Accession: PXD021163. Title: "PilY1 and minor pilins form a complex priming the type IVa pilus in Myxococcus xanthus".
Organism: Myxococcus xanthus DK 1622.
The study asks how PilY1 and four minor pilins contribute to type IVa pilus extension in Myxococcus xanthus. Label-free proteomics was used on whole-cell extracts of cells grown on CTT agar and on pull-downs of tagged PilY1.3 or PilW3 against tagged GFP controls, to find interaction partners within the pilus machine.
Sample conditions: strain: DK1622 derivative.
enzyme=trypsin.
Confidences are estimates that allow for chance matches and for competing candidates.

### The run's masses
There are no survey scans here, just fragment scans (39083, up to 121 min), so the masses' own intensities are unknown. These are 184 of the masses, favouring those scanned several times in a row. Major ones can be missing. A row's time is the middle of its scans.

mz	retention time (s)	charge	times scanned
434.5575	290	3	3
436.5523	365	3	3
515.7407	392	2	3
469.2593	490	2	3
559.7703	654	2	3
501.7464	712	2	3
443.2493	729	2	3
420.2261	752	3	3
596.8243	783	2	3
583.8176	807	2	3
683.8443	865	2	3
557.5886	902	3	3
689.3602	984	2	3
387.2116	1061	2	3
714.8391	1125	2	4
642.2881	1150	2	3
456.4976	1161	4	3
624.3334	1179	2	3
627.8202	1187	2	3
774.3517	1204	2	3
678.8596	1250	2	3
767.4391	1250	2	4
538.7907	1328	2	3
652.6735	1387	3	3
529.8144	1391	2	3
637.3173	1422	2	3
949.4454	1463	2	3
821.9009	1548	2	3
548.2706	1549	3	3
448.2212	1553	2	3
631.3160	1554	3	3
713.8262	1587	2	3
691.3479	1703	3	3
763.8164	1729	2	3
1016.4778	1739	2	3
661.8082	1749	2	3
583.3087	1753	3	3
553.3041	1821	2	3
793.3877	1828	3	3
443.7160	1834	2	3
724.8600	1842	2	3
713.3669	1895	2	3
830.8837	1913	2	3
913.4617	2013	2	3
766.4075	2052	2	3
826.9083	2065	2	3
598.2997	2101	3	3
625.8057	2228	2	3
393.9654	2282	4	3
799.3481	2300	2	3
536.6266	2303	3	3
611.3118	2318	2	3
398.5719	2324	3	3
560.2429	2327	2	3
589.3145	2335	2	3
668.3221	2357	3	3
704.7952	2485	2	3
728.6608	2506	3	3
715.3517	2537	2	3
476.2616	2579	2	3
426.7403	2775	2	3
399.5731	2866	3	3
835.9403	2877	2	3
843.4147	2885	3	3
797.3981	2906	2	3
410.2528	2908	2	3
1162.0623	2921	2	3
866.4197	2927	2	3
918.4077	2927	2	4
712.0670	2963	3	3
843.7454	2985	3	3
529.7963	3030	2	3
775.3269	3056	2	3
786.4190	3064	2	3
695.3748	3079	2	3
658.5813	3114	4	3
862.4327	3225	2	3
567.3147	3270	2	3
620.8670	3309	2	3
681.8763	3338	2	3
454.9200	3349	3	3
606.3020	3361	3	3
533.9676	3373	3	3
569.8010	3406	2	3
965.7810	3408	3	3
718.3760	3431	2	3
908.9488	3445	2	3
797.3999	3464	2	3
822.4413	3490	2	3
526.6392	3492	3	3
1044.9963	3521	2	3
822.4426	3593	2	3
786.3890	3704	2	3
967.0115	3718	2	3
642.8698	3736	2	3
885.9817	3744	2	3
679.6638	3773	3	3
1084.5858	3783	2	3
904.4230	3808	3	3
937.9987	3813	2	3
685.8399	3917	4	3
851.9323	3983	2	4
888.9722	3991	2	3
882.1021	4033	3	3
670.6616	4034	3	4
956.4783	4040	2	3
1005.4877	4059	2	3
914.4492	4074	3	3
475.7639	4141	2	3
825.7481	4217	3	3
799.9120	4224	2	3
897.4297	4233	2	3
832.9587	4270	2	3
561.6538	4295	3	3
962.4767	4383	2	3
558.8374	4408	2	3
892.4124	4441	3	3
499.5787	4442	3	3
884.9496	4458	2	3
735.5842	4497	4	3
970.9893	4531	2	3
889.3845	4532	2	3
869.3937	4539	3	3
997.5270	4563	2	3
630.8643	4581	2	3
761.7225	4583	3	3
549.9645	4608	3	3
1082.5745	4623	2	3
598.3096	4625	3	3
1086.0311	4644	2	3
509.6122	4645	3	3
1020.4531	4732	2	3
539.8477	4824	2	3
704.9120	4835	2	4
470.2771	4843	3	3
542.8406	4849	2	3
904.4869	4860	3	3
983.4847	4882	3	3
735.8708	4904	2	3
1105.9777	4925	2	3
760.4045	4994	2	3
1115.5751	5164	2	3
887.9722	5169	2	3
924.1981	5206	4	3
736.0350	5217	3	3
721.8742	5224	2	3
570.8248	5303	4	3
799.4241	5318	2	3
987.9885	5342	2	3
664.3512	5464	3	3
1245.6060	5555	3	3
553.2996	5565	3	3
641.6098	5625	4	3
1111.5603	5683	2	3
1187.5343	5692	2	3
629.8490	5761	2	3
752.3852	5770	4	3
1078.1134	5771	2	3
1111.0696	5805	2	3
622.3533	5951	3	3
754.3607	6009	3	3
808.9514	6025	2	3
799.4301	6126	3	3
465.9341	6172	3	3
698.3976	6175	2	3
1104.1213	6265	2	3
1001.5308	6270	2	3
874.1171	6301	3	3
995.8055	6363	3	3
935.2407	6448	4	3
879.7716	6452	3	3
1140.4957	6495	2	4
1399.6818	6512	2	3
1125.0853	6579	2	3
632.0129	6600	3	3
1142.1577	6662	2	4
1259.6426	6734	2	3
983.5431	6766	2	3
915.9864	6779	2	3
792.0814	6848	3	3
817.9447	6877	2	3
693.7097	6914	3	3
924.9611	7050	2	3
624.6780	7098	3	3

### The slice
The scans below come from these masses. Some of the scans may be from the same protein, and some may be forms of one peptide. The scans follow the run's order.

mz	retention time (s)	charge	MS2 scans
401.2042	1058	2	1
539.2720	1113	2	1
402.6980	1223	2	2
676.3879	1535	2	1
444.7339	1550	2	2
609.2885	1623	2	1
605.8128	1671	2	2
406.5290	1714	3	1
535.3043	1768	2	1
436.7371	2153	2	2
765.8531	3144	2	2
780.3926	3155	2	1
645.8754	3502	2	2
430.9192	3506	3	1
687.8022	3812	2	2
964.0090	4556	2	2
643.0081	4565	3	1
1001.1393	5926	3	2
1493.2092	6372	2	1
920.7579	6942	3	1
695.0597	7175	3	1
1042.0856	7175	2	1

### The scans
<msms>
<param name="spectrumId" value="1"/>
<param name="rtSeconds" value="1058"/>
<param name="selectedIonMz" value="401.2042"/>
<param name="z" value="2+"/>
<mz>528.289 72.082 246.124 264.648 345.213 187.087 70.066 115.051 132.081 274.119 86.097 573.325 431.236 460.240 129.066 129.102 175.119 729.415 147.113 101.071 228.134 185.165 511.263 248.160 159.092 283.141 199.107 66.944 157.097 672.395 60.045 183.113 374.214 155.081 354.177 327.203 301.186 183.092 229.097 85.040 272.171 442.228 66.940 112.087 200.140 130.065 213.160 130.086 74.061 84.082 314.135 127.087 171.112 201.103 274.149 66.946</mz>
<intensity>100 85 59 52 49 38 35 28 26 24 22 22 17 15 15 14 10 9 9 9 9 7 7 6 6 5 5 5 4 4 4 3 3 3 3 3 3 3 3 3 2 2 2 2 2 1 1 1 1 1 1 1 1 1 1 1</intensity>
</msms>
Peptide: SWPGQAR
Estimated confidence: fairly high, 95%
From: Acetyl-coenzyme A synthetase (acsA, Q1D030)
Assigned peaks: 60.045 [a(1)+] | 70.066 [P immonium] | 101.071 [Q immonium] | 112.087 [R-NH3 immonium] | 127.087 [int. PG-CO] | 155.081 [int. PG] | 159.092 [W immonium] | 175.119 [y(1)+] | 246.124 [a(2)+] | 264.648 [y(5)++] | 274.119 [b(2)+] | 283.141 [int. PGQ] | 354.177 [int. PGQA] | 374.214 [y(3)+] | 431.236 [y(4)+] | 511.263 [y(5)-NH3+] | 528.289 [y(5)+]
Further peaks fit a co-eluting peptide: AGVIDPTK, charge 2, m/z 400.73; its peaks: 129.066 [b(2)+] | 147.113 [y(1)+] | 228.134 [b(3)+] | 248.160 [y(2)+] | 345.213 [y(3)+] | 460.240 [y(4)+] | 573.325 [y(5)+] | 672.395 [y(6)+] | 729.415 [y(7)+]

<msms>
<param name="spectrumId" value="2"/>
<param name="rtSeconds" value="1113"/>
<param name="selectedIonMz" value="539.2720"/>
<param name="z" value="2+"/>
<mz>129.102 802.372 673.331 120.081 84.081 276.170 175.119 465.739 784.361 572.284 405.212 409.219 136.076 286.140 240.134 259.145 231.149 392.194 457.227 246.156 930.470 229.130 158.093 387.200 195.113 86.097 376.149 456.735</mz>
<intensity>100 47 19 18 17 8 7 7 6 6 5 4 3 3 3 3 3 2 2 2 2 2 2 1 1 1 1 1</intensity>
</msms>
Peptide: FKETYYAR
Estimated confidence: high, 99%
From: Acetyl-coenzyme A synthetase (acsA, Q1D030)
Assigned peaks: 84.081 [K-NH3 immonium] | 120.081 [F immonium] | 136.076 [Y immonium] | 158.093 [y(1)-NH3+] | 175.119 [y(1)+] | 229.130 [y(2)-NH3+] | 246.156 [y(2)+] | 259.145 [b(2)-NH3+] | 276.170 [b(2)+] | 387.200 [b(3)-H2O+] | 392.194 [y(3)-NH3+] | 405.212 [b(3)+] | 409.219 [y(3)+] | 456.735 [y(7)-H2O++] | 457.227 [y(7)-NH3++] | 465.739 [y(7)++] | 572.284 [y(4)+] | 673.331 [y(5)+] | 784.361 [y(6)-H2O+] | 802.372 [y(6)+] | 930.470 [y(7)+]

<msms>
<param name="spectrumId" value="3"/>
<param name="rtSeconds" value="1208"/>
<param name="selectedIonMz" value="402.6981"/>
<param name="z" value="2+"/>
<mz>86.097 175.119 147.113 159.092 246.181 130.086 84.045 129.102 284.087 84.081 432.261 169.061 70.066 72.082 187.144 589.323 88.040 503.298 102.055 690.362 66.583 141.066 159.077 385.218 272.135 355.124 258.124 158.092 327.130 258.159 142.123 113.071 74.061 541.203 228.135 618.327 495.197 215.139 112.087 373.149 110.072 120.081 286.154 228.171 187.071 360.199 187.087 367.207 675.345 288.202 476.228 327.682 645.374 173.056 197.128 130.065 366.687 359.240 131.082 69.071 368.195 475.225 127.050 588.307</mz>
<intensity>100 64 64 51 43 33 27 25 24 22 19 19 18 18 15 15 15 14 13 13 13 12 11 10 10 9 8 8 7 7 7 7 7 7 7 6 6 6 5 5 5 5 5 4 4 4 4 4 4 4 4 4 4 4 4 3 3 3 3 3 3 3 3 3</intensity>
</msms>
Peptide: EGDAWVK
Estimated confidence: high, 99%
From: Acetyl-coenzyme A synthetase (acsA, Q1D030)
Assigned peaks: 72.082 [V immonium] | 84.045 [E-H2O immonium] | 84.081 [K-NH3 immonium] | 88.040 [D immonium] | 102.055 [a(1)+] | 129.102 [y(1)-H2O+] | 130.086 [y(1)-NH3+] | 147.113 [y(1)+] | 159.077 [a(2)+] | 159.092 [W immonium] | 169.061 [b(2)-H2O+] | 187.071 [b(2)+] | 228.171 [y(2)-H2O+] | 246.181 [y(2)+] | 284.087 [b(3)-H2O+] | 355.124 [b(4)-H2O+] | 373.149 [int. DAW] | 432.261 [y(3)+] | 503.298 [y(4)+] | 541.203 [b(5)-H2O+] | 618.327 [y(5)+] | 675.345 [y(6)+]

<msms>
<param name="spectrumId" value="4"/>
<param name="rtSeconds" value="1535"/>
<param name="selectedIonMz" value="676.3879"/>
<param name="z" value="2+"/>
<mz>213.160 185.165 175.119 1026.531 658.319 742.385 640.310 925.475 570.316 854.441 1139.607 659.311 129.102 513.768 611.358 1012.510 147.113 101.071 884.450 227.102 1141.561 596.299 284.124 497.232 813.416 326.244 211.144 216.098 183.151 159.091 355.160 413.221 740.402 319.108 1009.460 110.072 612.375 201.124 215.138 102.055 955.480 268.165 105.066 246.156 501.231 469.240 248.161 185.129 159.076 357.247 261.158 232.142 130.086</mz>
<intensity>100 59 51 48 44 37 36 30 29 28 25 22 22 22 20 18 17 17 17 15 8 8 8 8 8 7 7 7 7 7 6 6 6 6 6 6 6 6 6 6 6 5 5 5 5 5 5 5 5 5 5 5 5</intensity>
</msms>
Peptide: VLITANEGPRGPK
Estimated confidence: high, 99%
From: Acetyl-coenzyme A synthetase (acsA, Q1D030)
Assigned peaks: 102.055 [E immonium] | 129.102 [y(1)-H2O+] | 130.086 [y(1)-NH3+] | 147.113 [y(1)+] | 185.165 [a(2)+] | 213.160 [b(2)+] | 215.138 [int. IT] | 284.124 [int. EGP] | 326.244 [b(3)+] | 513.768 [y(10)++] | 570.316 [y(11)++] | 611.358 [y(6)+] | 612.375 [b(6)+] | 740.402 [y(7)+] | 854.441 [y(8)+] | 925.475 [y(9)+] | 1026.531 [y(10)+] | 1139.607 [y(11)+]

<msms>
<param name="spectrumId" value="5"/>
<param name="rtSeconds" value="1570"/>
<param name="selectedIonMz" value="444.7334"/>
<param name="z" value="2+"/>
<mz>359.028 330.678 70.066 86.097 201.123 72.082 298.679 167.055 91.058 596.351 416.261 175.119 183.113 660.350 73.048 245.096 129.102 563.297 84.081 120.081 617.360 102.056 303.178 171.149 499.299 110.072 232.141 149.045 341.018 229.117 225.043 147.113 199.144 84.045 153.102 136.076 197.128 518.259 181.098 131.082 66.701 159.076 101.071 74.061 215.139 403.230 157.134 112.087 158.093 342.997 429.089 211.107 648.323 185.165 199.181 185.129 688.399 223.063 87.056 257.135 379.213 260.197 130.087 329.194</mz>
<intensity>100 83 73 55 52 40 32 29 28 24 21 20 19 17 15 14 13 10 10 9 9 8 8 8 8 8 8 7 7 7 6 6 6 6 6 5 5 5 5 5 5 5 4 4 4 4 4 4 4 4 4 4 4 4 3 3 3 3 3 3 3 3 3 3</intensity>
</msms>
Peptide: EVPM(+15.99)LAGR
Estimated confidence: high, 99%
From: Acetyl-coenzyme A synthetase (acsA, Q1D030)
Assigned peaks: 70.066 [P immonium] | 72.082 [V immonium] | 84.045 [E-H2O immonium] | 86.097 [L/I immonium] | 102.056 [a(1)+] | 112.087 [R-NH3 immonium] | 157.134 [int. LA-CO] | 158.093 [y(1)-NH3+] | 175.119 [y(1)+] | 185.129 [int. LA] | 197.128 [int. VP] | 201.123 [a(2)+] | 211.107 [b(2)-H2O+] | 229.117 [b(2)+] | 232.141 [y(2)+] | 245.096 [int. PM(+15.99)] | 298.679 [y(6)-CH4SO++] | 303.178 [y(3)+] | 330.678 [y(6)++] | 416.261 [y(4)+] | 499.299 [y(5)-CH4SO+] | 563.297 [y(5)+] | 596.351 [y(6)-CH4SO+] | 660.350 [y(6)+]

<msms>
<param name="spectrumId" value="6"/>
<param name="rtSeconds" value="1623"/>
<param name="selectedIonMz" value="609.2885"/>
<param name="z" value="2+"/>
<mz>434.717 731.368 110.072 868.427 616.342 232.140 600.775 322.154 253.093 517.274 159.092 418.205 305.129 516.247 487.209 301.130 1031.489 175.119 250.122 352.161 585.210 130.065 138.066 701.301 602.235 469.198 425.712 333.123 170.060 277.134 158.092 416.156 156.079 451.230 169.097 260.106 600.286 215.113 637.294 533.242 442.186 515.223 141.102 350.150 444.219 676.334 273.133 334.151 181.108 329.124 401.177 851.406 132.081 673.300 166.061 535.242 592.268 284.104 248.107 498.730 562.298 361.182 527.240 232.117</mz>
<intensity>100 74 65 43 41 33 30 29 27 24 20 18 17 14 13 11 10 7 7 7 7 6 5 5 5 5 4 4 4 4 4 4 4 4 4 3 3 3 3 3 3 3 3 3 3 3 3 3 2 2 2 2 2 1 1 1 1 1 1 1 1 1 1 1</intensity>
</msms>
Peptide: WYHDVVGEGR
Estimated confidence: high, 99%
From: Acetyl-coenzyme A synthetase (acsA, Q1D030)
Assigned peaks: 110.072 [H immonium] | 158.092 [y(1)-NH3+] | 159.092 [W immonium] | 175.119 [y(1)+] | 215.113 [y(2)-NH3+] | 232.140 [y(2)+] | 253.093 [int. HD] | 273.133 [int. YH-CO] | 301.130 [int. YH] | 322.154 [a(2)+] | 350.150 [b(2)+] | 352.161 [int. HDV] | 361.182 [y(3)+] | 401.177 [y(4)-NH3+] | 416.156 [int. YHD] | 418.205 [y(4)+] | 425.712 [y(8)-H2O++] | 434.717 [y(8)++] | 451.230 [int. HDVV] | 469.198 [b(3)-H2O+] | 487.209 [b(3)+] | 515.223 [int. YHDV] | 516.247 [y(9)++] | 517.274 [y(5)+] | 600.286 [precursor-H2O++] | 600.775 [precursor-NH3++] | 602.235 [b(4)+] | 616.342 [y(6)+] | 701.301 [b(5)+] | 731.368 [y(7)+] | 851.406 [y(8)-NH3+] | 868.427 [y(8)+] | 1031.489 [y(9)+]

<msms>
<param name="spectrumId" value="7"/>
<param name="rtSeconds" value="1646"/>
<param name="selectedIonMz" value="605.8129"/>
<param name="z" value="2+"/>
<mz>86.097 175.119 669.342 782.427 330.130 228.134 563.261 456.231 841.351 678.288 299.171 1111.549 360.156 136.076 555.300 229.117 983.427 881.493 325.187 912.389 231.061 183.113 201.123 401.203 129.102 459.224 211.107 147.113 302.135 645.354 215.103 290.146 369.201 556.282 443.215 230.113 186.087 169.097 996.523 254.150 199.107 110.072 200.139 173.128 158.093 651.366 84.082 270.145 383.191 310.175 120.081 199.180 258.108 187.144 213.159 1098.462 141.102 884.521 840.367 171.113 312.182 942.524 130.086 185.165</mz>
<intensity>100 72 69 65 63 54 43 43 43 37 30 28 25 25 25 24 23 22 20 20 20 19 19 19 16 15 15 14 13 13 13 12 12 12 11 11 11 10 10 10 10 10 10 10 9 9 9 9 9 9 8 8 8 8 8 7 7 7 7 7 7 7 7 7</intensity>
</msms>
Peptide: VDDVLNVSGHR
Estimated confidence: high, 99%
From: Acetyl-coenzyme A synthetase (acsA, Q1D030)
Assigned peaks: 86.097 [L/I immonium] | 110.072 [H immonium] | 158.093 [y(1)-NH3+] | 175.119 [y(1)+] | 185.165 [int. VL-CO] | 200.139 [int. LN-CO] | 213.159 [int. VL] | 215.103 [b(2)+] | 228.134 [int. LN] | 231.061 [int. DD] | 302.135 [a(3)+] | 312.182 [y(2)+] | 330.130 [b(3)+] | 369.201 [y(3)+] | 443.215 [int. DDVL] | 456.231 [y(4)+] | 555.300 [y(5)+] | 556.282 [y(10)++] | 669.342 [y(6)+] | 782.427 [y(7)+] | 881.493 [y(8)+] | 996.523 [y(9)+] | 1111.549 [y(10)+]

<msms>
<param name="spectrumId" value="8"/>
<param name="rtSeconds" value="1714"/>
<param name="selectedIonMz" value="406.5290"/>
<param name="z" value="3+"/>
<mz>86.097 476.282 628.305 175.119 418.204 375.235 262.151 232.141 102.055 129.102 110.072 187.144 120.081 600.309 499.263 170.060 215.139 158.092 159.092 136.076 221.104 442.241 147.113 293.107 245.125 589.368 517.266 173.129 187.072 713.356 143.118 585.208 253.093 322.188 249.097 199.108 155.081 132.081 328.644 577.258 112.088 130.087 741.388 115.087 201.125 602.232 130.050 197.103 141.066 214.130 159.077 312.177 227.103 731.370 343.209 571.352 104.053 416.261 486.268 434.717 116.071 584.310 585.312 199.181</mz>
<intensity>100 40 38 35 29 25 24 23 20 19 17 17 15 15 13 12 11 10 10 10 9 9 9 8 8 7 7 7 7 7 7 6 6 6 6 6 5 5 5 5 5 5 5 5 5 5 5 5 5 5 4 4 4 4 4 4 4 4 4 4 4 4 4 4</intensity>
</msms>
The same neutral mass as scan 6, at another charge, but 2 min later. Shared peaks include scan 6's b(4)+, y(1)+, y(2)+, y(4)+, y(7)+ and y(8)++.
Peptide: WYHDVVGEGR
Estimated confidence: high, 99%
From: Acetyl-coenzyme A synthetase (acsA, Q1D030)
Assigned peaks: 102.055 [E immonium] | 110.072 [H immonium] | 112.088 [R-NH3 immonium] | 136.076 [Y immonium] | 158.092 [y(1)-NH3+] | 159.092 [W immonium] | 175.119 [y(1)+] | 232.141 [y(2)+] | 418.204 [y(4)+] | 434.717 [y(8)++] | 499.263 [y(5)-H2O+] | 602.232 [b(4)+] | 713.356 [y(7)-H2O+] | 731.370 [y(7)+]
Further peaks fit a co-eluting peptide: GRVEGELTLSR, charge 3, m/z 406.23; its peaks: 214.130 [b(2)+] | 262.151 [y(2)+] | 375.235 [y(3)+] | 442.241 [b(4)+] | 476.282 [y(4)+] | 589.368 [y(5)+] | 628.305 [b(6)+] | 741.388 [b(7)+]

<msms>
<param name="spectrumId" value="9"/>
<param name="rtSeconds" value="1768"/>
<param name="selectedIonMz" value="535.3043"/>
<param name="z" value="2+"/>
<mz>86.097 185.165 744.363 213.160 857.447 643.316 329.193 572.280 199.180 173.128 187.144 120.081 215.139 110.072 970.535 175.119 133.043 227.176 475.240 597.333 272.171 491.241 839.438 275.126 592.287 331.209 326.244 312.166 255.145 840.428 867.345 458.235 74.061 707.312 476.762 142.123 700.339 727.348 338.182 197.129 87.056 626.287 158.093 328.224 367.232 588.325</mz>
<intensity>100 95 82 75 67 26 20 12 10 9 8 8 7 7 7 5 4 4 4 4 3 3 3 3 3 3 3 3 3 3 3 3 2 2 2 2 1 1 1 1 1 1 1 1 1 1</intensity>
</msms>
Compared with scan 4, the neutral mass is about 282.17 Da lighter. Recurring here: that scan's b(2)+ and b(3)+. Moved by the same mass: scan 4's y(6)+ to 329.193 (y(3)+ here), y(7)+ to 458.235 (y(4)+ here), y(8)+ to 572.280 (y(5)+ here), y(9)+ to 643.316 (y(6)+ here), y(10)+ to 744.363 (y(7)+ here).
Peptide: VLITANEGPR
Estimated confidence: high, 99%
From: Acetyl-coenzyme A synthetase (acsA, Q1D030)
Assigned peaks: 74.061 [T immonium] | 86.097 [L/I immonium] | 87.056 [N immonium] | 158.093 [y(1)-NH3+] | 175.119 [y(1)+] | 185.165 [a(2)+] | 187.144 [int. IT-CO] | 197.129 [int. IT-H2O] | 199.180 [int. LI-CO] | 213.160 [b(2)+] | 215.139 [int. IT] | 227.176 [int. LI] | 255.145 [y(2)-NH3+] | 272.171 [y(2)+] | 312.166 [y(3)-NH3+] | 326.244 [b(3)+] | 328.224 [int. LIT] | 329.193 [y(3)+] | 458.235 [y(4)+] | 476.762 [y(9)-H2O++] | 572.280 [y(5)+] | 626.287 [y(6)-NH3+] | 643.316 [y(6)+] | 744.363 [y(7)+] | 839.438 [y(8)-H2O+] | 840.428 [y(8)-NH3+] | 857.447 [y(8)+] | 970.535 [y(9)+]
Further peaks fit a co-eluting peptide: SIHHLFC(+57.02)DTC(+57.02)GVR, charge 3, m/z 534.58; its peaks: 331.209 [y(3)+] | 338.182 [b(3)+] | 475.240 [b(4)+] | 491.241 [y(4)+] | 588.325 [b(5)+] | 592.287 [y(5)+] | 707.312 [y(6)+] | 867.345 [y(7)+]

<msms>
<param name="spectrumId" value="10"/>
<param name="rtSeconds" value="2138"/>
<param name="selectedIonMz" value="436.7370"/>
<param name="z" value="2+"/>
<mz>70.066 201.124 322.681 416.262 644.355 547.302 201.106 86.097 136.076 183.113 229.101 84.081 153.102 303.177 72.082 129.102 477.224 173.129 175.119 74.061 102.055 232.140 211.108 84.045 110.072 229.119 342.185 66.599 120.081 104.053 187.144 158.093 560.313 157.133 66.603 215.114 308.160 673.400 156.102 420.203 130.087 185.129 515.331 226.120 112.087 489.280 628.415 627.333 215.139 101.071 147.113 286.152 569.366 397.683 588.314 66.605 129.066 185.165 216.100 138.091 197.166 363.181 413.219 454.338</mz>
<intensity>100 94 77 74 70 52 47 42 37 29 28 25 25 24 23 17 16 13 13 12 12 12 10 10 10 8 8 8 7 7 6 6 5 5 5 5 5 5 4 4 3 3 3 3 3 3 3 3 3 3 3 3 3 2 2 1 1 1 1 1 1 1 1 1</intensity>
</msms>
Compared with scan 5, this peptide measures about 15.99 Da lighter. Shared peaks include that scan's b(2)+, y(1)+, y(2)+, y(3)+ and y(4)+. Shifted by that mass, divided by the ion's charge: scan 5's y(5)+ to 547.302, y(6)+ to 644.355, y(6)++ to 322.681.
Peptide: EVPMLAGR
Estimated confidence: high, 99%
From: Acetyl-coenzyme A synthetase (acsA, Q1D030)
Assigned peaks: 70.066 [P immonium] | 72.082 [V immonium] | 84.045 [E-H2O immonium] | 86.097 [L/I immonium] | 101.071 [int. AG-CO] | 102.055 [a(1)+] | 104.053 [M immonium] | 112.087 [R-NH3 immonium] | 129.066 [int. AG] | 157.133 [int. LA-CO] | 158.093 [y(1)-NH3+] | 175.119 [y(1)+] | 185.129 [int. LA] | 201.106 [int. PM-CO] | 201.124 [a(2)+] | 211.108 [b(2)-H2O+] | 215.114 [y(2)-NH3+] | 229.101 [int. PM] | 229.119 [b(2)+] | 232.140 [y(2)+] | 286.152 [y(3)-NH3+] | 303.177 [y(3)+] | 308.160 [b(3)-H2O+] | 322.681 [y(6)++] | 342.185 [int. PML] | 413.219 [int. PMLA] | 416.262 [y(4)+] | 547.302 [y(5)+] | 627.333 [y(6)-NH3+] | 644.355 [y(6)+]
Further peaks fit a co-eluting peptide: KIIVDTYGGMGR, charge 3, m/z 437.24; its peaks: 363.181 [y(3)+] | 420.203 [y(4)+] | 454.338 [b(4)+] | 477.224 [y(5)+] | 569.366 [b(5)+]

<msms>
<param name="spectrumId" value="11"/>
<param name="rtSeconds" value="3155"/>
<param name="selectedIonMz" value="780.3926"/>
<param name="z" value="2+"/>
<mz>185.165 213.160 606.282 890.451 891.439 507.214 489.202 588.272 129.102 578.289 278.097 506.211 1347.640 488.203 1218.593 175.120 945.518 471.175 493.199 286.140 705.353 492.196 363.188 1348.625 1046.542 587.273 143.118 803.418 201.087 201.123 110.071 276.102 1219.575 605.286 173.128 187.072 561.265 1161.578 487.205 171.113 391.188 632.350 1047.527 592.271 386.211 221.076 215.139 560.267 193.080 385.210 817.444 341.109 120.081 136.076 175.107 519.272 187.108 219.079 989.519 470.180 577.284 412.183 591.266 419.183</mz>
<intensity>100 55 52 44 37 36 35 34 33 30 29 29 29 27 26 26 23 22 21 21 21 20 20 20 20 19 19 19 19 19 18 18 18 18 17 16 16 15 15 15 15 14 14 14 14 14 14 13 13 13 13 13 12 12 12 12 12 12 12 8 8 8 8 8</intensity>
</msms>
Peptide: VIEGN(+0.98)GVSGNLC(+57.02)LAR
Estimated confidence: high, 98%
From: Acetyl-coenzyme A synthetase (acsA, Q1D030)
Assigned peaks: 175.120 [y(1)+] | 185.165 [a(2)+] | 213.160 [b(2)+] | 519.272 [y(4)+] | 632.350 [y(5)+] | 803.418 [y(7)+] | 890.451 [y(8)+] | 989.519 [y(9)+] | 1046.542 [y(10)+] | 1161.578 [y(11)+] | 1218.593 [y(12)+] | 1347.640 [y(13)+]

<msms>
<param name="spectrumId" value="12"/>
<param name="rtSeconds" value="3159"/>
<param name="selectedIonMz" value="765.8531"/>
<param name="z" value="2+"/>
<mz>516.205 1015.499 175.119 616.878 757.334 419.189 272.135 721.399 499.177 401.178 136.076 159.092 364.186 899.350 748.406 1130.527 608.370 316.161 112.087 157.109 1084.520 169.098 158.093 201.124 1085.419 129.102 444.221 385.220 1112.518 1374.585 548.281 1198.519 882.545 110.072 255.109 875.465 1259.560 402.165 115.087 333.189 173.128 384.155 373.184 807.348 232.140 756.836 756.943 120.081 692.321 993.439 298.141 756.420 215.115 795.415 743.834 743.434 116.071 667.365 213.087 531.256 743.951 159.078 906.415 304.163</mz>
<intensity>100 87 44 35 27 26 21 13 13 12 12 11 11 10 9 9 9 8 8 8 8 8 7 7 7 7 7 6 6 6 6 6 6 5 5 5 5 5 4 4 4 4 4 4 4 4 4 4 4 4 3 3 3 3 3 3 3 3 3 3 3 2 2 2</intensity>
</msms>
Peptide: RDEDGYYWITGR
Estimated confidence: high, 99%
From: Acetyl-coenzyme A synthetase (acsA, Q1D030)
Assigned peaks: 112.087 [R-NH3 immonium] | 136.076 [Y immonium] | 157.109 [y(1)-H2O+] | 158.093 [y(1)-NH3+] | 159.078 [int. TG] | 159.092 [W immonium] | 175.119 [y(1)+] | 215.115 [y(2)-NH3+] | 232.140 [y(2)+] | 255.109 [b(2)-NH3+] | 272.135 [b(2)+] | 316.161 [y(3)-NH3+] | 333.189 [y(3)+] | 373.184 [a(3)+] | 384.155 [b(3)-NH3+] | 401.178 [b(3)+] | 499.177 [b(4)-NH3+] | 516.205 [b(4)+] | 757.334 [precursor-NH3++] | 795.415 [y(6)+] | 899.350 [b(7)+] | 1015.499 [y(8)+] | 1112.518 [y(9)-H2O+] | 1130.527 [y(9)+] | 1198.519 [b(9)+] | 1259.560 [y(10)+] | 1374.585 [y(11)+]

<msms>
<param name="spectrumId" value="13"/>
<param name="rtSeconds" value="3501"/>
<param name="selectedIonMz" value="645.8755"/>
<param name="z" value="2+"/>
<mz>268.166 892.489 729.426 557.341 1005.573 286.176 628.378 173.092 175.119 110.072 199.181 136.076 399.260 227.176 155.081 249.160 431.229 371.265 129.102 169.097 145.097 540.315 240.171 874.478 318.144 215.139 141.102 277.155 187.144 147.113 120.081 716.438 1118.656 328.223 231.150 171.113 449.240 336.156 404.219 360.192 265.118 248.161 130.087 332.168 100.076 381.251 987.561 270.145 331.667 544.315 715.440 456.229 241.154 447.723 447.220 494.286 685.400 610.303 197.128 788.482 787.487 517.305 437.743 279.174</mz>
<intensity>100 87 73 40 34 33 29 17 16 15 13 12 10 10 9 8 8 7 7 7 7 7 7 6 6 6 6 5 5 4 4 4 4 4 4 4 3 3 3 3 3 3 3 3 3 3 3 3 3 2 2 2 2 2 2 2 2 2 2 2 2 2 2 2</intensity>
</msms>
Peptide: ATILYTAPTAIR
Estimated confidence: low, 50%
Lower-ranked matches: ATILYTAPTALR (low, 50%)
From: Acetyl-coenzyme A synthetase (acsA, Q1D030)
Assigned peaks (best match): 136.076 [Y immonium] | 141.102 [int. AP-CO] | 145.097 [a(2)+] | 155.081 [b(2)-H2O+] | 169.097 [int. AP] | 173.092 [b(2)+] | 175.119 [y(1)+] | 187.144 [int. TI-CO] | 197.128 [int. TI-H2O] | 199.181 [int. IL-CO] | 215.139 [int. TI] | 227.176 [int. IL] | 249.160 [int. LY-CO] | 265.118 [int. YT] | 268.166 [b(3)-H2O+] | 270.145 [int. TAP] | 277.155 [int. LY] | 286.176 [b(3)+] | 318.144 [int. YTA-H2O] | 328.223 [int. TIL] | 336.156 [int. YTA] | 371.265 [a(4)+] | 381.251 [b(4)-H2O+] | 399.260 [b(4)+] | 437.743 [y(8)-H2O++] | 449.240 [int. LYTA] | 494.286 [y(9)-H2O++] | 540.315 [y(5)-NH3+] | 544.315 [b(5)-H2O+] | 557.341 [y(5)+] | 628.378 [y(6)+] | 729.426 [y(7)+] | 874.478 [y(8)-H2O+] | 892.489 [y(8)+] | 987.561 [y(9)-H2O+] | 1005.573 [y(9)+] | 1118.656 [y(10)+]

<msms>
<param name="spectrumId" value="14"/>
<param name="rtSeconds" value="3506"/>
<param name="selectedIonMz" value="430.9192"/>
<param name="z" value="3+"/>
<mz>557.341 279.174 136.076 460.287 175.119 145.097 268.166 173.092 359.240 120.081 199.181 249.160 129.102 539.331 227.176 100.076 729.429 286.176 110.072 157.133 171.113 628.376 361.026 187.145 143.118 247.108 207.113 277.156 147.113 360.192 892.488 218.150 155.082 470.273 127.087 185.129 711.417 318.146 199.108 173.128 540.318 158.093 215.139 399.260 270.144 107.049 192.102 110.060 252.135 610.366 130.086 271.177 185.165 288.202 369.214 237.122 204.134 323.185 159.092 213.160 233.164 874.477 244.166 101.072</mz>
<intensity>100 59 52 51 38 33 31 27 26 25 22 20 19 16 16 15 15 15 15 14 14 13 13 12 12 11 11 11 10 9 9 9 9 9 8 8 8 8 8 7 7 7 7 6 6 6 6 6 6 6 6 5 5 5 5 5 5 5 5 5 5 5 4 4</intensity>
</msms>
Peptide: ATILYTAPTAIR
Estimated confidence: low, 50%
Lower-ranked matches: ATILYTAPTALR (low, 50%)
From: Acetyl-coenzyme A synthetase (acsA, Q1D030)
Assigned peaks (best match): 136.076 [Y immonium] | 145.097 [a(2)+] | 155.082 [b(2)-H2O+] | 157.133 [int. AI-CO] | 158.093 [y(1)-NH3+] | 171.113 [int. PT-CO] | 173.092 [b(2)+] | 175.119 [y(1)+] | 185.129 [int. AI] | 187.145 [int. TI-CO] | 199.108 [int. PT] | 199.181 [int. IL-CO] | 215.139 [int. TI] | 227.176 [int. IL] | 249.160 [int. LY-CO] | 252.135 [int. TAP-H2O] | 268.166 [b(3)-H2O+] | 270.144 [int. TAP] | 271.177 [y(2)-NH3+] | 277.156 [int. LY] | 279.174 [y(5)++] | 286.176 [b(3)+] | 288.202 [y(2)+] | 359.240 [y(3)+] | 399.260 [b(4)+] | 460.287 [y(4)+] | 539.331 [y(5)-H2O+] | 540.318 [y(5)-NH3+] | 557.341 [y(5)+] | 628.376 [y(6)+] | 711.417 [y(7)-H2O+] | 729.429 [y(7)+] | 874.477 [y(8)-H2O+] | 892.488 [y(8)+]

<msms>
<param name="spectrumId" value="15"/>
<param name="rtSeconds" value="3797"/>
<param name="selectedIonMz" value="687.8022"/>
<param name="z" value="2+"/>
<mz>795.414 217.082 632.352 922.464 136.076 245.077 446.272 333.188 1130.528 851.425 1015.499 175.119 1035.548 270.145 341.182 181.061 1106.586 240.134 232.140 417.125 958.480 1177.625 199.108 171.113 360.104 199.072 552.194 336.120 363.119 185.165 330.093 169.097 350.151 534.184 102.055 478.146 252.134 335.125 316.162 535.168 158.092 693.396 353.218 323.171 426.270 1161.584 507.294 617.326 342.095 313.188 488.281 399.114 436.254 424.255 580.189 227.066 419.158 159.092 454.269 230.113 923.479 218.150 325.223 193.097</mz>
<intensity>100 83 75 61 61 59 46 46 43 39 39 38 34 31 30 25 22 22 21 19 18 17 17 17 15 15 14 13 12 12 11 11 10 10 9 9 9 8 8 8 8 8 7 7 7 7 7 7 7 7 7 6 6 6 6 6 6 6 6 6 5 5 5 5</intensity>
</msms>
Compared with scan 12, this peptide measures about 156.10 Da lighter. Shared peaks include scan 12's y(1)+, y(2)+, y(3)+, y(6)+, y(8)+ and y(9)+. Shifted by that mass: scan 12's b(3)+ to 245.077 (b(2)+ here), b(4)+ to 360.104 (b(3)+ here).
Peptide: DEDGYYWITGR
Estimated confidence: high, 99%
From: Acetyl-coenzyme A synthetase (acsA, Q1D030)
Assigned peaks: 102.055 [E immonium] | 136.076 [Y immonium] | 158.092 [y(1)-NH3+] | 159.092 [W immonium] | 175.119 [y(1)+] | 217.082 [a(2)+] | 227.066 [b(2)-H2O+] | 232.140 [y(2)+] | 245.077 [b(2)+] | 316.162 [y(3)-NH3+] | 333.188 [y(3)+] | 336.120 [int. DGY] | 342.095 [b(3)-H2O+] | 350.151 [int. YW] | 360.104 [b(3)+] | 399.114 [b(4)-H2O+] | 417.125 [b(4)+] | 446.272 [y(4)+] | 552.194 [a(5)+] | 580.189 [b(5)+] | 632.352 [y(5)+] | 795.414 [y(6)+] | 958.480 [y(7)+] | 1015.499 [y(8)+] | 1130.528 [y(9)+]
Further peaks fit a co-eluting peptide: TPAALAYAEVVDR, charge 2, m/z 688.37; its peaks: 199.108 [b(2)+] | 270.145 [b(3)+] | 341.182 [b(4)+] | 454.269 [b(5)+] | 488.281 [y(4)+] | 617.326 [y(5)+] | 851.425 [y(7)+] | 922.464 [y(8)+] | 1035.548 [y(9)+] | 1106.586 [y(10)+] | 1177.625 [y(11)+]

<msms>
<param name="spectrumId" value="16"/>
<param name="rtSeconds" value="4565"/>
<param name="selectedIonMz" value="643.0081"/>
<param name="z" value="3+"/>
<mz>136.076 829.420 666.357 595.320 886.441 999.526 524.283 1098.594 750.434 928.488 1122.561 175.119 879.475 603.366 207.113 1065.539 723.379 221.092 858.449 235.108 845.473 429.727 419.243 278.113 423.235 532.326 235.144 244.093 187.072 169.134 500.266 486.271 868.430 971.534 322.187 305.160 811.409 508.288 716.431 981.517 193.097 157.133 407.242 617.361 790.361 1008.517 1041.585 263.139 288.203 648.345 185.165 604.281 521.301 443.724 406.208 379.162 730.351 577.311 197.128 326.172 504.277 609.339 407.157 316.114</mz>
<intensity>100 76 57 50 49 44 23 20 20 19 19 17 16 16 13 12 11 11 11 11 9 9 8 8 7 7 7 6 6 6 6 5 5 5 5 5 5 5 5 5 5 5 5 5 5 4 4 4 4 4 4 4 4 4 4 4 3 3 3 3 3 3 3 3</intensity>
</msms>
Peptide: GVLHTTGGYLVYAATTFR
Estimated confidence: high, 99%
From: Acetyl-coenzyme A synthetase (acsA, Q1D030)
Assigned peaks: 136.076 [Y immonium] | 175.119 [y(1)+] | 193.097 [int. GY-CO] | 207.113 [int. YA-CO] | 221.092 [int. GY] | 235.108 [int. YA] | 235.144 [int. VY-CO] | 263.139 [int. VY] | 278.113 [int. GGY] | 305.160 [y(2)-NH3+] | 322.187 [y(2)+] | 379.162 [int. TGGY] | 406.208 [y(3)-NH3+] | 407.242 [b(4)+] | 423.235 [y(3)+] | 443.724 [b(9)++] | 500.266 [b(10)++] | 508.288 [b(5)+] | 524.283 [y(4)+] | 577.311 [y(5)-H2O+] | 595.320 [y(5)+] | 609.339 [b(6)+] | 648.345 [b(7)-H2O+] | 666.357 [b(7)+] | 723.379 [b(8)+] | 811.409 [y(7)-H2O+] | 829.420 [y(7)+] | 858.449 [a(9)+] | 868.430 [b(9)-H2O+] | 886.441 [b(9)+] | 928.488 [y(8)+] | 971.534 [a(10)+] | 981.517 [b(10)-H2O+] | 999.526 [b(10)+] | 1098.594 [b(11)+]

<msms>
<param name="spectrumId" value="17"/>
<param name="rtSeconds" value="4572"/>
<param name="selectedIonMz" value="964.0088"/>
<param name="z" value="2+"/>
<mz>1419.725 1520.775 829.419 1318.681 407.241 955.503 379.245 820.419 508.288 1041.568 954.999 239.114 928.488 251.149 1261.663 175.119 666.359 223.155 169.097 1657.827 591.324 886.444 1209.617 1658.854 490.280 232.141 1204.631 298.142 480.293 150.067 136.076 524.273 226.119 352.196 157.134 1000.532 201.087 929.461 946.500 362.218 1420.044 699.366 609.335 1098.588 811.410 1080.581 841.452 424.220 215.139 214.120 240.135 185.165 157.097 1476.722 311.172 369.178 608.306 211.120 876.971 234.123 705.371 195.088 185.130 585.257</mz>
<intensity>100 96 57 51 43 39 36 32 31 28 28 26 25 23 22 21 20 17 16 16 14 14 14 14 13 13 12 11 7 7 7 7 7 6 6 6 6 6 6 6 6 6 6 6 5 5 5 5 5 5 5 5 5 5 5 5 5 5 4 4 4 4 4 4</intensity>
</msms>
The same neutral mass as scan 16, in a different charge state and at about the same time. The peaks in common include that scan's b(5)+, b(6)+, b(7)+, b(9)+, b(11)+, y(1)+, y(7)+ and y(8)+.
Peptide: GVLHTTGGYLVYAATTFR
Estimated confidence: high, 99%
From: Acetyl-coenzyme A synthetase (acsA, Q1D030)
Assigned peaks: 136.076 [Y immonium] | 157.097 [b(2)+] | 175.119 [y(1)+] | 211.120 [int. HT-CO] | 223.155 [int. LH-CO] | 239.114 [int. HT] | 251.149 [int. LH] | 352.196 [int. LHT] | 379.245 [a(4)+] | 407.241 [b(4)+] | 480.293 [a(5)+] | 490.280 [b(5)-H2O+] | 508.288 [b(5)+] | 591.324 [b(6)-H2O+] | 609.335 [b(6)+] | 666.359 [b(7)+] | 705.371 [b(8)-H2O+] | 811.410 [y(7)-H2O+] | 820.419 [y(15)-H2O++] | 829.419 [y(7)+] | 886.444 [b(9)+] | 928.488 [y(8)+] | 954.999 [precursor-H2O++] | 955.503 [precursor-NH3++] | 1041.568 [y(9)+] | 1080.581 [b(11)-H2O+] | 1098.588 [b(11)+] | 1204.631 [y(10)+] | 1261.663 [b(12)+] | 1318.681 [y(12)+] | 1419.725 [y(13)+] | 1520.775 [y(14)+] | 1657.827 [y(15)+]

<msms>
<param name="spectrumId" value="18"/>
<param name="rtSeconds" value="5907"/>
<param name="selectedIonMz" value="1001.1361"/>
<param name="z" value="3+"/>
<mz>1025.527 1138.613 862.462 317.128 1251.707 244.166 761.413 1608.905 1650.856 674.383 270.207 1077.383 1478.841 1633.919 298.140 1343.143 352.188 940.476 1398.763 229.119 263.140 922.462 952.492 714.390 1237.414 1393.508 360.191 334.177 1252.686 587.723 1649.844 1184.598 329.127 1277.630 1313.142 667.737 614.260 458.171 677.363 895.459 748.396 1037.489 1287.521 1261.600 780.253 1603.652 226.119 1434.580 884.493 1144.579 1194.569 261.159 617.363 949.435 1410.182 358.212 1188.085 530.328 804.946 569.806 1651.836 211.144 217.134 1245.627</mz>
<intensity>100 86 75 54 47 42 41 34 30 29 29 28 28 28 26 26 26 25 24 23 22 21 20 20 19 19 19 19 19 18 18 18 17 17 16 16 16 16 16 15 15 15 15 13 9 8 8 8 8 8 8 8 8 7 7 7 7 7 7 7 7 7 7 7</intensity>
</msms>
Peptide: GVC(+57.02)PAEWM(+15.99)DSEDPLFILYTSGSTGKPK
Estimated confidence: high, 99%
From: Acetyl-coenzyme A synthetase (acsA, Q1D030)
Assigned peaks: 211.144 [int. PL] | 244.166 [y(2)+] | 261.159 [int. LF] | 298.140 [int. PAE] | 317.128 [b(3)+] | 329.127 [int. C(+57.02)PA] | 358.212 [int. PLF] | 458.171 [int. C(+57.02)PAE] | 530.328 [y(5)+] | 569.806 [y(11)++] | 614.260 [b(6)+] | 617.363 [y(6)+] | 674.383 [y(7)+] | 761.413 [y(8)+] | 804.946 [y(15)++] | 862.462 [y(9)+] | 1025.527 [y(10)+] | 1138.613 [y(11)+] | 1194.569 [y(21)++] | 1251.707 [y(12)+] | 1343.143 [y(24)++] | 1393.508 [b(12)+] | 1398.763 [y(13)+] | 1603.652 [b(14)+] | 1608.905 [y(15)+]

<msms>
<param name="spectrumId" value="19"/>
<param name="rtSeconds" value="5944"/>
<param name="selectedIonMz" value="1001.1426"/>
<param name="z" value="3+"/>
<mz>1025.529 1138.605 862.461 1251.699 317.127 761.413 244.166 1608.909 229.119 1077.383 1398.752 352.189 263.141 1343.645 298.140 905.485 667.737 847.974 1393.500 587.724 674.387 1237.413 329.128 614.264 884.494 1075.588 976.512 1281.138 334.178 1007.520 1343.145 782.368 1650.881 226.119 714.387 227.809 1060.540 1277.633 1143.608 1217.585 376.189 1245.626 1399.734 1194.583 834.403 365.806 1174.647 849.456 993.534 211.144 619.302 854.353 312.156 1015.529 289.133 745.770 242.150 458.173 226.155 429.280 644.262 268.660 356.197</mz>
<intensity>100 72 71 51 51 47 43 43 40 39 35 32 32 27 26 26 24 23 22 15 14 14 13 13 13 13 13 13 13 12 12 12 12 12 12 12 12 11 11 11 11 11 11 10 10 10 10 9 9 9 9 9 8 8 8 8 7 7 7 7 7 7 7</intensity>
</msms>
Same precursor as scan 18. The peaks in common include scan 18's y(9)+, y(10)+, y(11)+, y(12)+, y(13)+, y(15)+, y(21)++ and y(24)++.
Peptide: GVC(+57.02)PAEWM(+15.99)DSEDPLFILYTSGSTGKPK
Estimated confidence: fairly high, 90%
From: Acetyl-coenzyme A synthetase (acsA, Q1D030)
Assigned peaks: 211.144 [int. PL] | 226.155 [y(2)-H2O+] | 244.166 [y(2)+] | 289.133 [a(3)+] | 298.140 [int. PAE] | 317.127 [b(3)+] | 329.128 [int. C(+57.02)PA] | 429.280 [y(4)+] | 458.173 [int. C(+57.02)PAE] | 614.264 [b(6)+] | 674.387 [y(7)+] | 761.413 [y(8)+] | 862.461 [y(9)+] | 1007.520 [y(10)-H2O+] | 1025.529 [y(10)+] | 1138.605 [y(11)+] | 1194.583 [y(21)++] | 1251.699 [y(12)+] | 1343.145 [y(24)++] | 1343.645 [y(24)++ M+1] | 1393.500 [b(12)+] | 1398.752 [y(13)+] | 1608.909 [y(15)+]

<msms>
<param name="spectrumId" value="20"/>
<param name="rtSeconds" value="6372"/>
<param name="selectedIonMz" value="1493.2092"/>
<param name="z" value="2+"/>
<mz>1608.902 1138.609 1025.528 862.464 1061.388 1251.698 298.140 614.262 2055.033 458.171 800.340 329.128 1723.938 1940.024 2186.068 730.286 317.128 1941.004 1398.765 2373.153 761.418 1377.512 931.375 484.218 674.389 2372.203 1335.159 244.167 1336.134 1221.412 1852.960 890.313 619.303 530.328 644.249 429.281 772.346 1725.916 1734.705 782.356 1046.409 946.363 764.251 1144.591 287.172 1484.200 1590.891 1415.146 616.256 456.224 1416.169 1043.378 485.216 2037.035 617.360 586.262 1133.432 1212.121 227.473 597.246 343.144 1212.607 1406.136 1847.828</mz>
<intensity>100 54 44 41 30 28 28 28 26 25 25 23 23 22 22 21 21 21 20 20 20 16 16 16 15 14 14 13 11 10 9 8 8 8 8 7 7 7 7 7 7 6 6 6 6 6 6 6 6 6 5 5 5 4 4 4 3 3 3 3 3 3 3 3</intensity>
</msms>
Compared with scan 18, this peptide measures about 15.98 Da lighter. Shared peaks include that scan's y(7)+, y(8)+, y(9)+, y(10)+, y(11)+, y(12)+, y(13)+ and y(15)+. Shifted by that mass, divided by the ion's charge: that scan's b(12)+ to 1377.512, y(24)++ to 1335.159.
Peptide: GVC(+57.02)PAEWMDSEDPLFILYTSGSTGKPK
Estimated confidence: high, 99%
From: Acetyl-coenzyme A synthetase (acsA, Q1D030)
Assigned peaks: 244.167 [y(2)+] | 287.172 [int. TGK] | 298.140 [int. PAE] | 317.128 [b(3)+] | 329.128 [int. C(+57.02)PA] | 429.281 [y(4)+] | 458.171 [int. C(+57.02)PAE] | 484.218 [int. PAEW] | 485.216 [b(5)+] | 530.328 [y(5)+] | 586.262 [a(6)+] | 614.262 [b(6)+] | 617.360 [y(6)+] | 674.389 [y(7)+] | 730.286 [int. PAEWMD] | 761.418 [y(8)+] | 772.346 [a(7)+] | 800.340 [b(7)+] | 862.464 [y(9)+] | 931.375 [b(8)+] | 1025.528 [y(10)+] | 1046.409 [b(9)+] | 1133.432 [b(10)+] | 1138.609 [y(11)+] | 1251.698 [y(12)+] | 1335.159 [y(24)++] | 1377.512 [b(12)+] | 1398.765 [y(13)+] | 1406.136 [y(25)-H2O++] | 1415.146 [y(25)++] | 1484.200 [precursor-H2O++] | 1590.891 [y(15)-H2O+] | 1608.902 [y(15)+] | 1723.938 [y(16)+] | 1734.705 [b(15)+] | 1847.828 [b(16)+] | 1852.960 [y(17)+] | 1940.024 [y(18)+] | 2037.035 [y(19)-H2O+] | 2055.033 [y(19)+] | 2186.068 [y(20)+]

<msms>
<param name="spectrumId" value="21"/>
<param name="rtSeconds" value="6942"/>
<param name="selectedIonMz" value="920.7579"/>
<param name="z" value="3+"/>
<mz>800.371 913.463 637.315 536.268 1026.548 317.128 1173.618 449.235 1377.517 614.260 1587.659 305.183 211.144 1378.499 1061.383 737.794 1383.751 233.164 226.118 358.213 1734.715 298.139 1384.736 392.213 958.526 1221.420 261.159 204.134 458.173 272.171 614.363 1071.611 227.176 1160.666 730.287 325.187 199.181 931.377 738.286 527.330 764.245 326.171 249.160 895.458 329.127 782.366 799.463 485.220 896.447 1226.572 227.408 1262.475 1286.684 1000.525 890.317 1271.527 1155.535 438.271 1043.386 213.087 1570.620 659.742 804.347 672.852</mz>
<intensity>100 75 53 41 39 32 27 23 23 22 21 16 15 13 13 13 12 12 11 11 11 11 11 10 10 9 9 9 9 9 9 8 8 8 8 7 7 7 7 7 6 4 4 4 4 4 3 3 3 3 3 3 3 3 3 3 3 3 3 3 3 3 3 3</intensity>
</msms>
Relative to scan 20, this peptide measures about 225.15 Da lighter. The peaks in common include scan 20's b(3)+, b(5)+, b(6)+, b(8)+, b(12)+ and b(15)+. Moved by the same mass: scan 20's y(4)+ to 204.134 (y(2)+ here), y(5)+ to 305.183 (y(3)+ here), y(6)+ to 392.213 (y(4)+ here), y(7)+ to 449.235 (y(5)+ here), y(8)+ to 536.268 (y(6)+ here).
Peptide: GVC(+57.02)PAEWMDSEDPLFILYTSGSTGK
Estimated confidence: high, 99%
From: Acetyl-coenzyme A synthetase (acsA, Q1D030)
Assigned peaks: 199.181 [int. IL-CO] | 204.134 [y(2)+] | 211.144 [int. PL] | 213.087 [int. DP] | 227.176 [int. IL] | 233.164 [int. LF-CO] | 261.159 [int. LF] | 298.139 [int. PAE] | 305.183 [y(3)+] | 317.128 [b(3)+] | 326.171 [int. DPL] | 329.127 [int. C(+57.02)PA] | 358.213 [int. PLF] | 392.213 [y(4)+] | 449.235 [y(5)+] | 458.173 [int. C(+57.02)PAE] | 485.220 [b(5)+] | 536.268 [y(6)+] | 614.260 [b(6)+] | 637.315 [y(7)+] | 730.287 [int. PAEWMD] | 782.366 [y(8)-H2O+] | 800.371 [y(8)+] | 895.458 [y(9)-H2O+] | 913.463 [y(9)+] | 931.377 [b(8)+] | 1026.548 [y(10)+] | 1173.618 [y(11)+] | 1262.475 [b(11)+] | 1377.517 [b(12)+] | 1383.751 [y(13)+] | 1587.659 [b(14)+] | 1734.715 [b(15)+]

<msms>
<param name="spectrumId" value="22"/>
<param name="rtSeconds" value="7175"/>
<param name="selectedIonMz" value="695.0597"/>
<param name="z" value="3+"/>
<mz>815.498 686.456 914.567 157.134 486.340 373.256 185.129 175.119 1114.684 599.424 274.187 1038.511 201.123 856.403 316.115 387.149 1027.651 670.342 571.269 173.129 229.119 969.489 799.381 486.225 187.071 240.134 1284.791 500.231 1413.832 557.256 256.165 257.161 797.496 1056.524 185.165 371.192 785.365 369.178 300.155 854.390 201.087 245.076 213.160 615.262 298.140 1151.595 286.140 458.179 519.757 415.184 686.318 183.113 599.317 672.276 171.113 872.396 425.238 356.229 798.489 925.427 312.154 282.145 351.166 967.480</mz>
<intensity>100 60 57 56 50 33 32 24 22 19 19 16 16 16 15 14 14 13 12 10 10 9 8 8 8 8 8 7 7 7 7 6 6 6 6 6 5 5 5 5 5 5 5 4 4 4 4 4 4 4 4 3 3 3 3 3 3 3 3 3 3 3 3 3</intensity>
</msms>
Peptide: AIADEAVEGLSLVESILVVR
Estimated confidence: high, 99%
From: Acetyl-coenzyme A synthetase (acsA, Q1D030)
Assigned peaks: 157.134 [a(2)+] | 171.113 [int. AV] | 173.129 [int. LS-CO] | 175.119 [y(1)+] | 183.113 [int. LS-H2O] | 185.129 [b(2)+] | 185.165 [int. LV-CO] | 187.071 [int. AD] | 201.087 [int. EA] | 201.123 [int. LS] | 213.160 [int. LV] | 229.119 [int. VE] | 245.076 [int. DE] | 256.165 [b(3)+] | 257.161 [y(2)-NH3+] | 274.187 [y(2)+] | 286.140 [int. VEG] | 300.155 [int. IAD] | 316.115 [int. ADE] | 356.229 [y(3)-NH3+] | 371.192 [b(4)+] | 373.256 [y(3)+] | 387.149 [int. ADEA] | 415.184 [int. DEAV] | 486.340 [y(4)+] | 500.231 [b(5)+] | 571.269 [b(6)+] | 599.424 [y(5)+] | 670.342 [b(7)+] | 686.456 [y(6)+] | 799.381 [b(8)+] | 815.498 [y(7)+] | 856.403 [b(9)+] | 914.567 [y(8)+] | 969.489 [b(10)+] | 1027.651 [y(9)+] | 1038.511 [b(11)-H2O+] | 1056.524 [b(11)+] | 1114.684 [y(10)+] | 1151.595 [b(12)-H2O+] | 1284.791 [y(12)+] | 1413.832 [y(13)+]

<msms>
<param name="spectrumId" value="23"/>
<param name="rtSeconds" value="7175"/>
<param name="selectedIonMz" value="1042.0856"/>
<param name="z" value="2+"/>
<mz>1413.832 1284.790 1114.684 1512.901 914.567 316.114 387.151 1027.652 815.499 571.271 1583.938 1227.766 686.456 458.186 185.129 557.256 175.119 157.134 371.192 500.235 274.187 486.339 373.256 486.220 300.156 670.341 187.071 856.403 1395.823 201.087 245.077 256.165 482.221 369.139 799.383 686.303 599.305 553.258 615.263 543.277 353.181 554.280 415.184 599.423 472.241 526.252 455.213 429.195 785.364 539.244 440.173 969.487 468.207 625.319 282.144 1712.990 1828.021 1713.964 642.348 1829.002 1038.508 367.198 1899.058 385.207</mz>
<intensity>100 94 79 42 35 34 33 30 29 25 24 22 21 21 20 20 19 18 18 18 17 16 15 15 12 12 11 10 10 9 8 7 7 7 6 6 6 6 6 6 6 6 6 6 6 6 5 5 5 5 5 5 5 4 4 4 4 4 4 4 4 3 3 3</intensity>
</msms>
The same neutral mass as scan 22, at another charge and at about the same time. The peaks in common include that scan's y(5)+, y(6)+, y(7)+, y(8)+, y(9)+, y(10)+, y(12)+ and y(13)+.
Peptide: AIADEAVEGLSLVESILVVR
Estimated confidence: high, 99%
From: Acetyl-coenzyme A synthetase (acsA, Q1D030)
Assigned peaks: 157.134 [a(2)+] | 175.119 [y(1)+] | 185.129 [b(2)+] | 187.071 [int. AD] | 201.087 [int. EA] | 245.077 [int. DE] | 256.165 [b(3)+] | 274.187 [y(2)+] | 300.156 [int. IAD] | 316.114 [int. ADE] | 353.181 [b(4)-H2O+] | 371.192 [b(4)+] | 373.256 [y(3)+] | 387.151 [int. ADEA] | 415.184 [int. DEAV] | 429.195 [int. IADE] | 472.241 [a(5)+] | 482.221 [b(5)-H2O+] | 486.339 [y(4)+] | 500.235 [b(5)+] | 543.277 [a(6)+] | 553.258 [b(6)-H2O+] | 571.271 [b(6)+] | 599.423 [y(5)+] | 642.348 [a(7)+] | 670.341 [b(7)+] | 686.456 [y(6)+] | 799.383 [b(8)+] | 815.499 [y(7)+] | 856.403 [b(9)+] | 914.567 [y(8)+] | 969.487 [b(10)+] | 1027.652 [y(9)+] | 1038.508 [b(11)-H2O+] | 1114.684 [y(10)+] | 1227.766 [y(11)+] | 1284.790 [y(12)+] | 1395.823 [y(13)-H2O+] | 1413.832 [y(13)+] | 1512.901 [y(14)+] | 1583.938 [y(15)+] | 1712.990 [y(16)+] | 1828.021 [y(17)+] | 1899.058 [y(18)+]

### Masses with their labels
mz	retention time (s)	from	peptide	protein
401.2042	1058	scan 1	SWPGQAR	acsA
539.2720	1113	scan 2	FKETYYAR	acsA
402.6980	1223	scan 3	EGDAWVK	acsA
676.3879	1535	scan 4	VLITANEGPRGPK	acsA
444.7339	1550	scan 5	EVPM(+15.99)LAGR	acsA
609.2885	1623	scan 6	WYHDVVGEGR	acsA
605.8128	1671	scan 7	VDDVLNVSGHR	acsA
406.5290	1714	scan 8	WYHDVVGEGR	acsA
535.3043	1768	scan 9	VLITANEGPR	acsA
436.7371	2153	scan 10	EVPMLAGR	acsA
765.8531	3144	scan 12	RDEDGYYWITGR	acsA
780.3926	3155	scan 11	VIEGN(+0.98)GVSGNLC(+57.02)LAR	acsA
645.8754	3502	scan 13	ATILYTAPTAIR (I or L uncertain)	acsA
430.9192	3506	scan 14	ATILYTAPTAIR (I or L uncertain)	acsA
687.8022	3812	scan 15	DEDGYYWITGR	acsA
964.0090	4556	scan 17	GVLHTTGGYLVYAATTFR	acsA
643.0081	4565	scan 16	GVLHTTGGYLVYAATTFR	acsA
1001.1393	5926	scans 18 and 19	GVC(+57.02)PAEWM(+15.99)DSEDPLFILYTSGSTGKPK	acsA
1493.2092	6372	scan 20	GVC(+57.02)PAEWMDSEDPLFILYTSGSTGKPK	acsA
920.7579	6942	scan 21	GVC(+57.02)PAEWMDSEDPLFILYTSGSTGK	acsA
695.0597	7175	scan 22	AIADEAVEGLSLVESILVVR	acsA
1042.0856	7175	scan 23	AIADEAVEGLSLVESILVVR	acsA

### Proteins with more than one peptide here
- Scans 1, 2, 3, 4, 5, 6, 7, 8, 9, 10, 11, 12, 13, 14, 15, 16, 17, 18, 19, 20, 21, 22 and 23: 16 peptides of Acetyl-coenzyme A synthetase (acsA, Q1D030). These scans cover residues 183-195, 201-220, 225-232, 245-289, 350-361, 366-372, 396-405, 454-475, 484-491 and 504-526 of its 654 residues.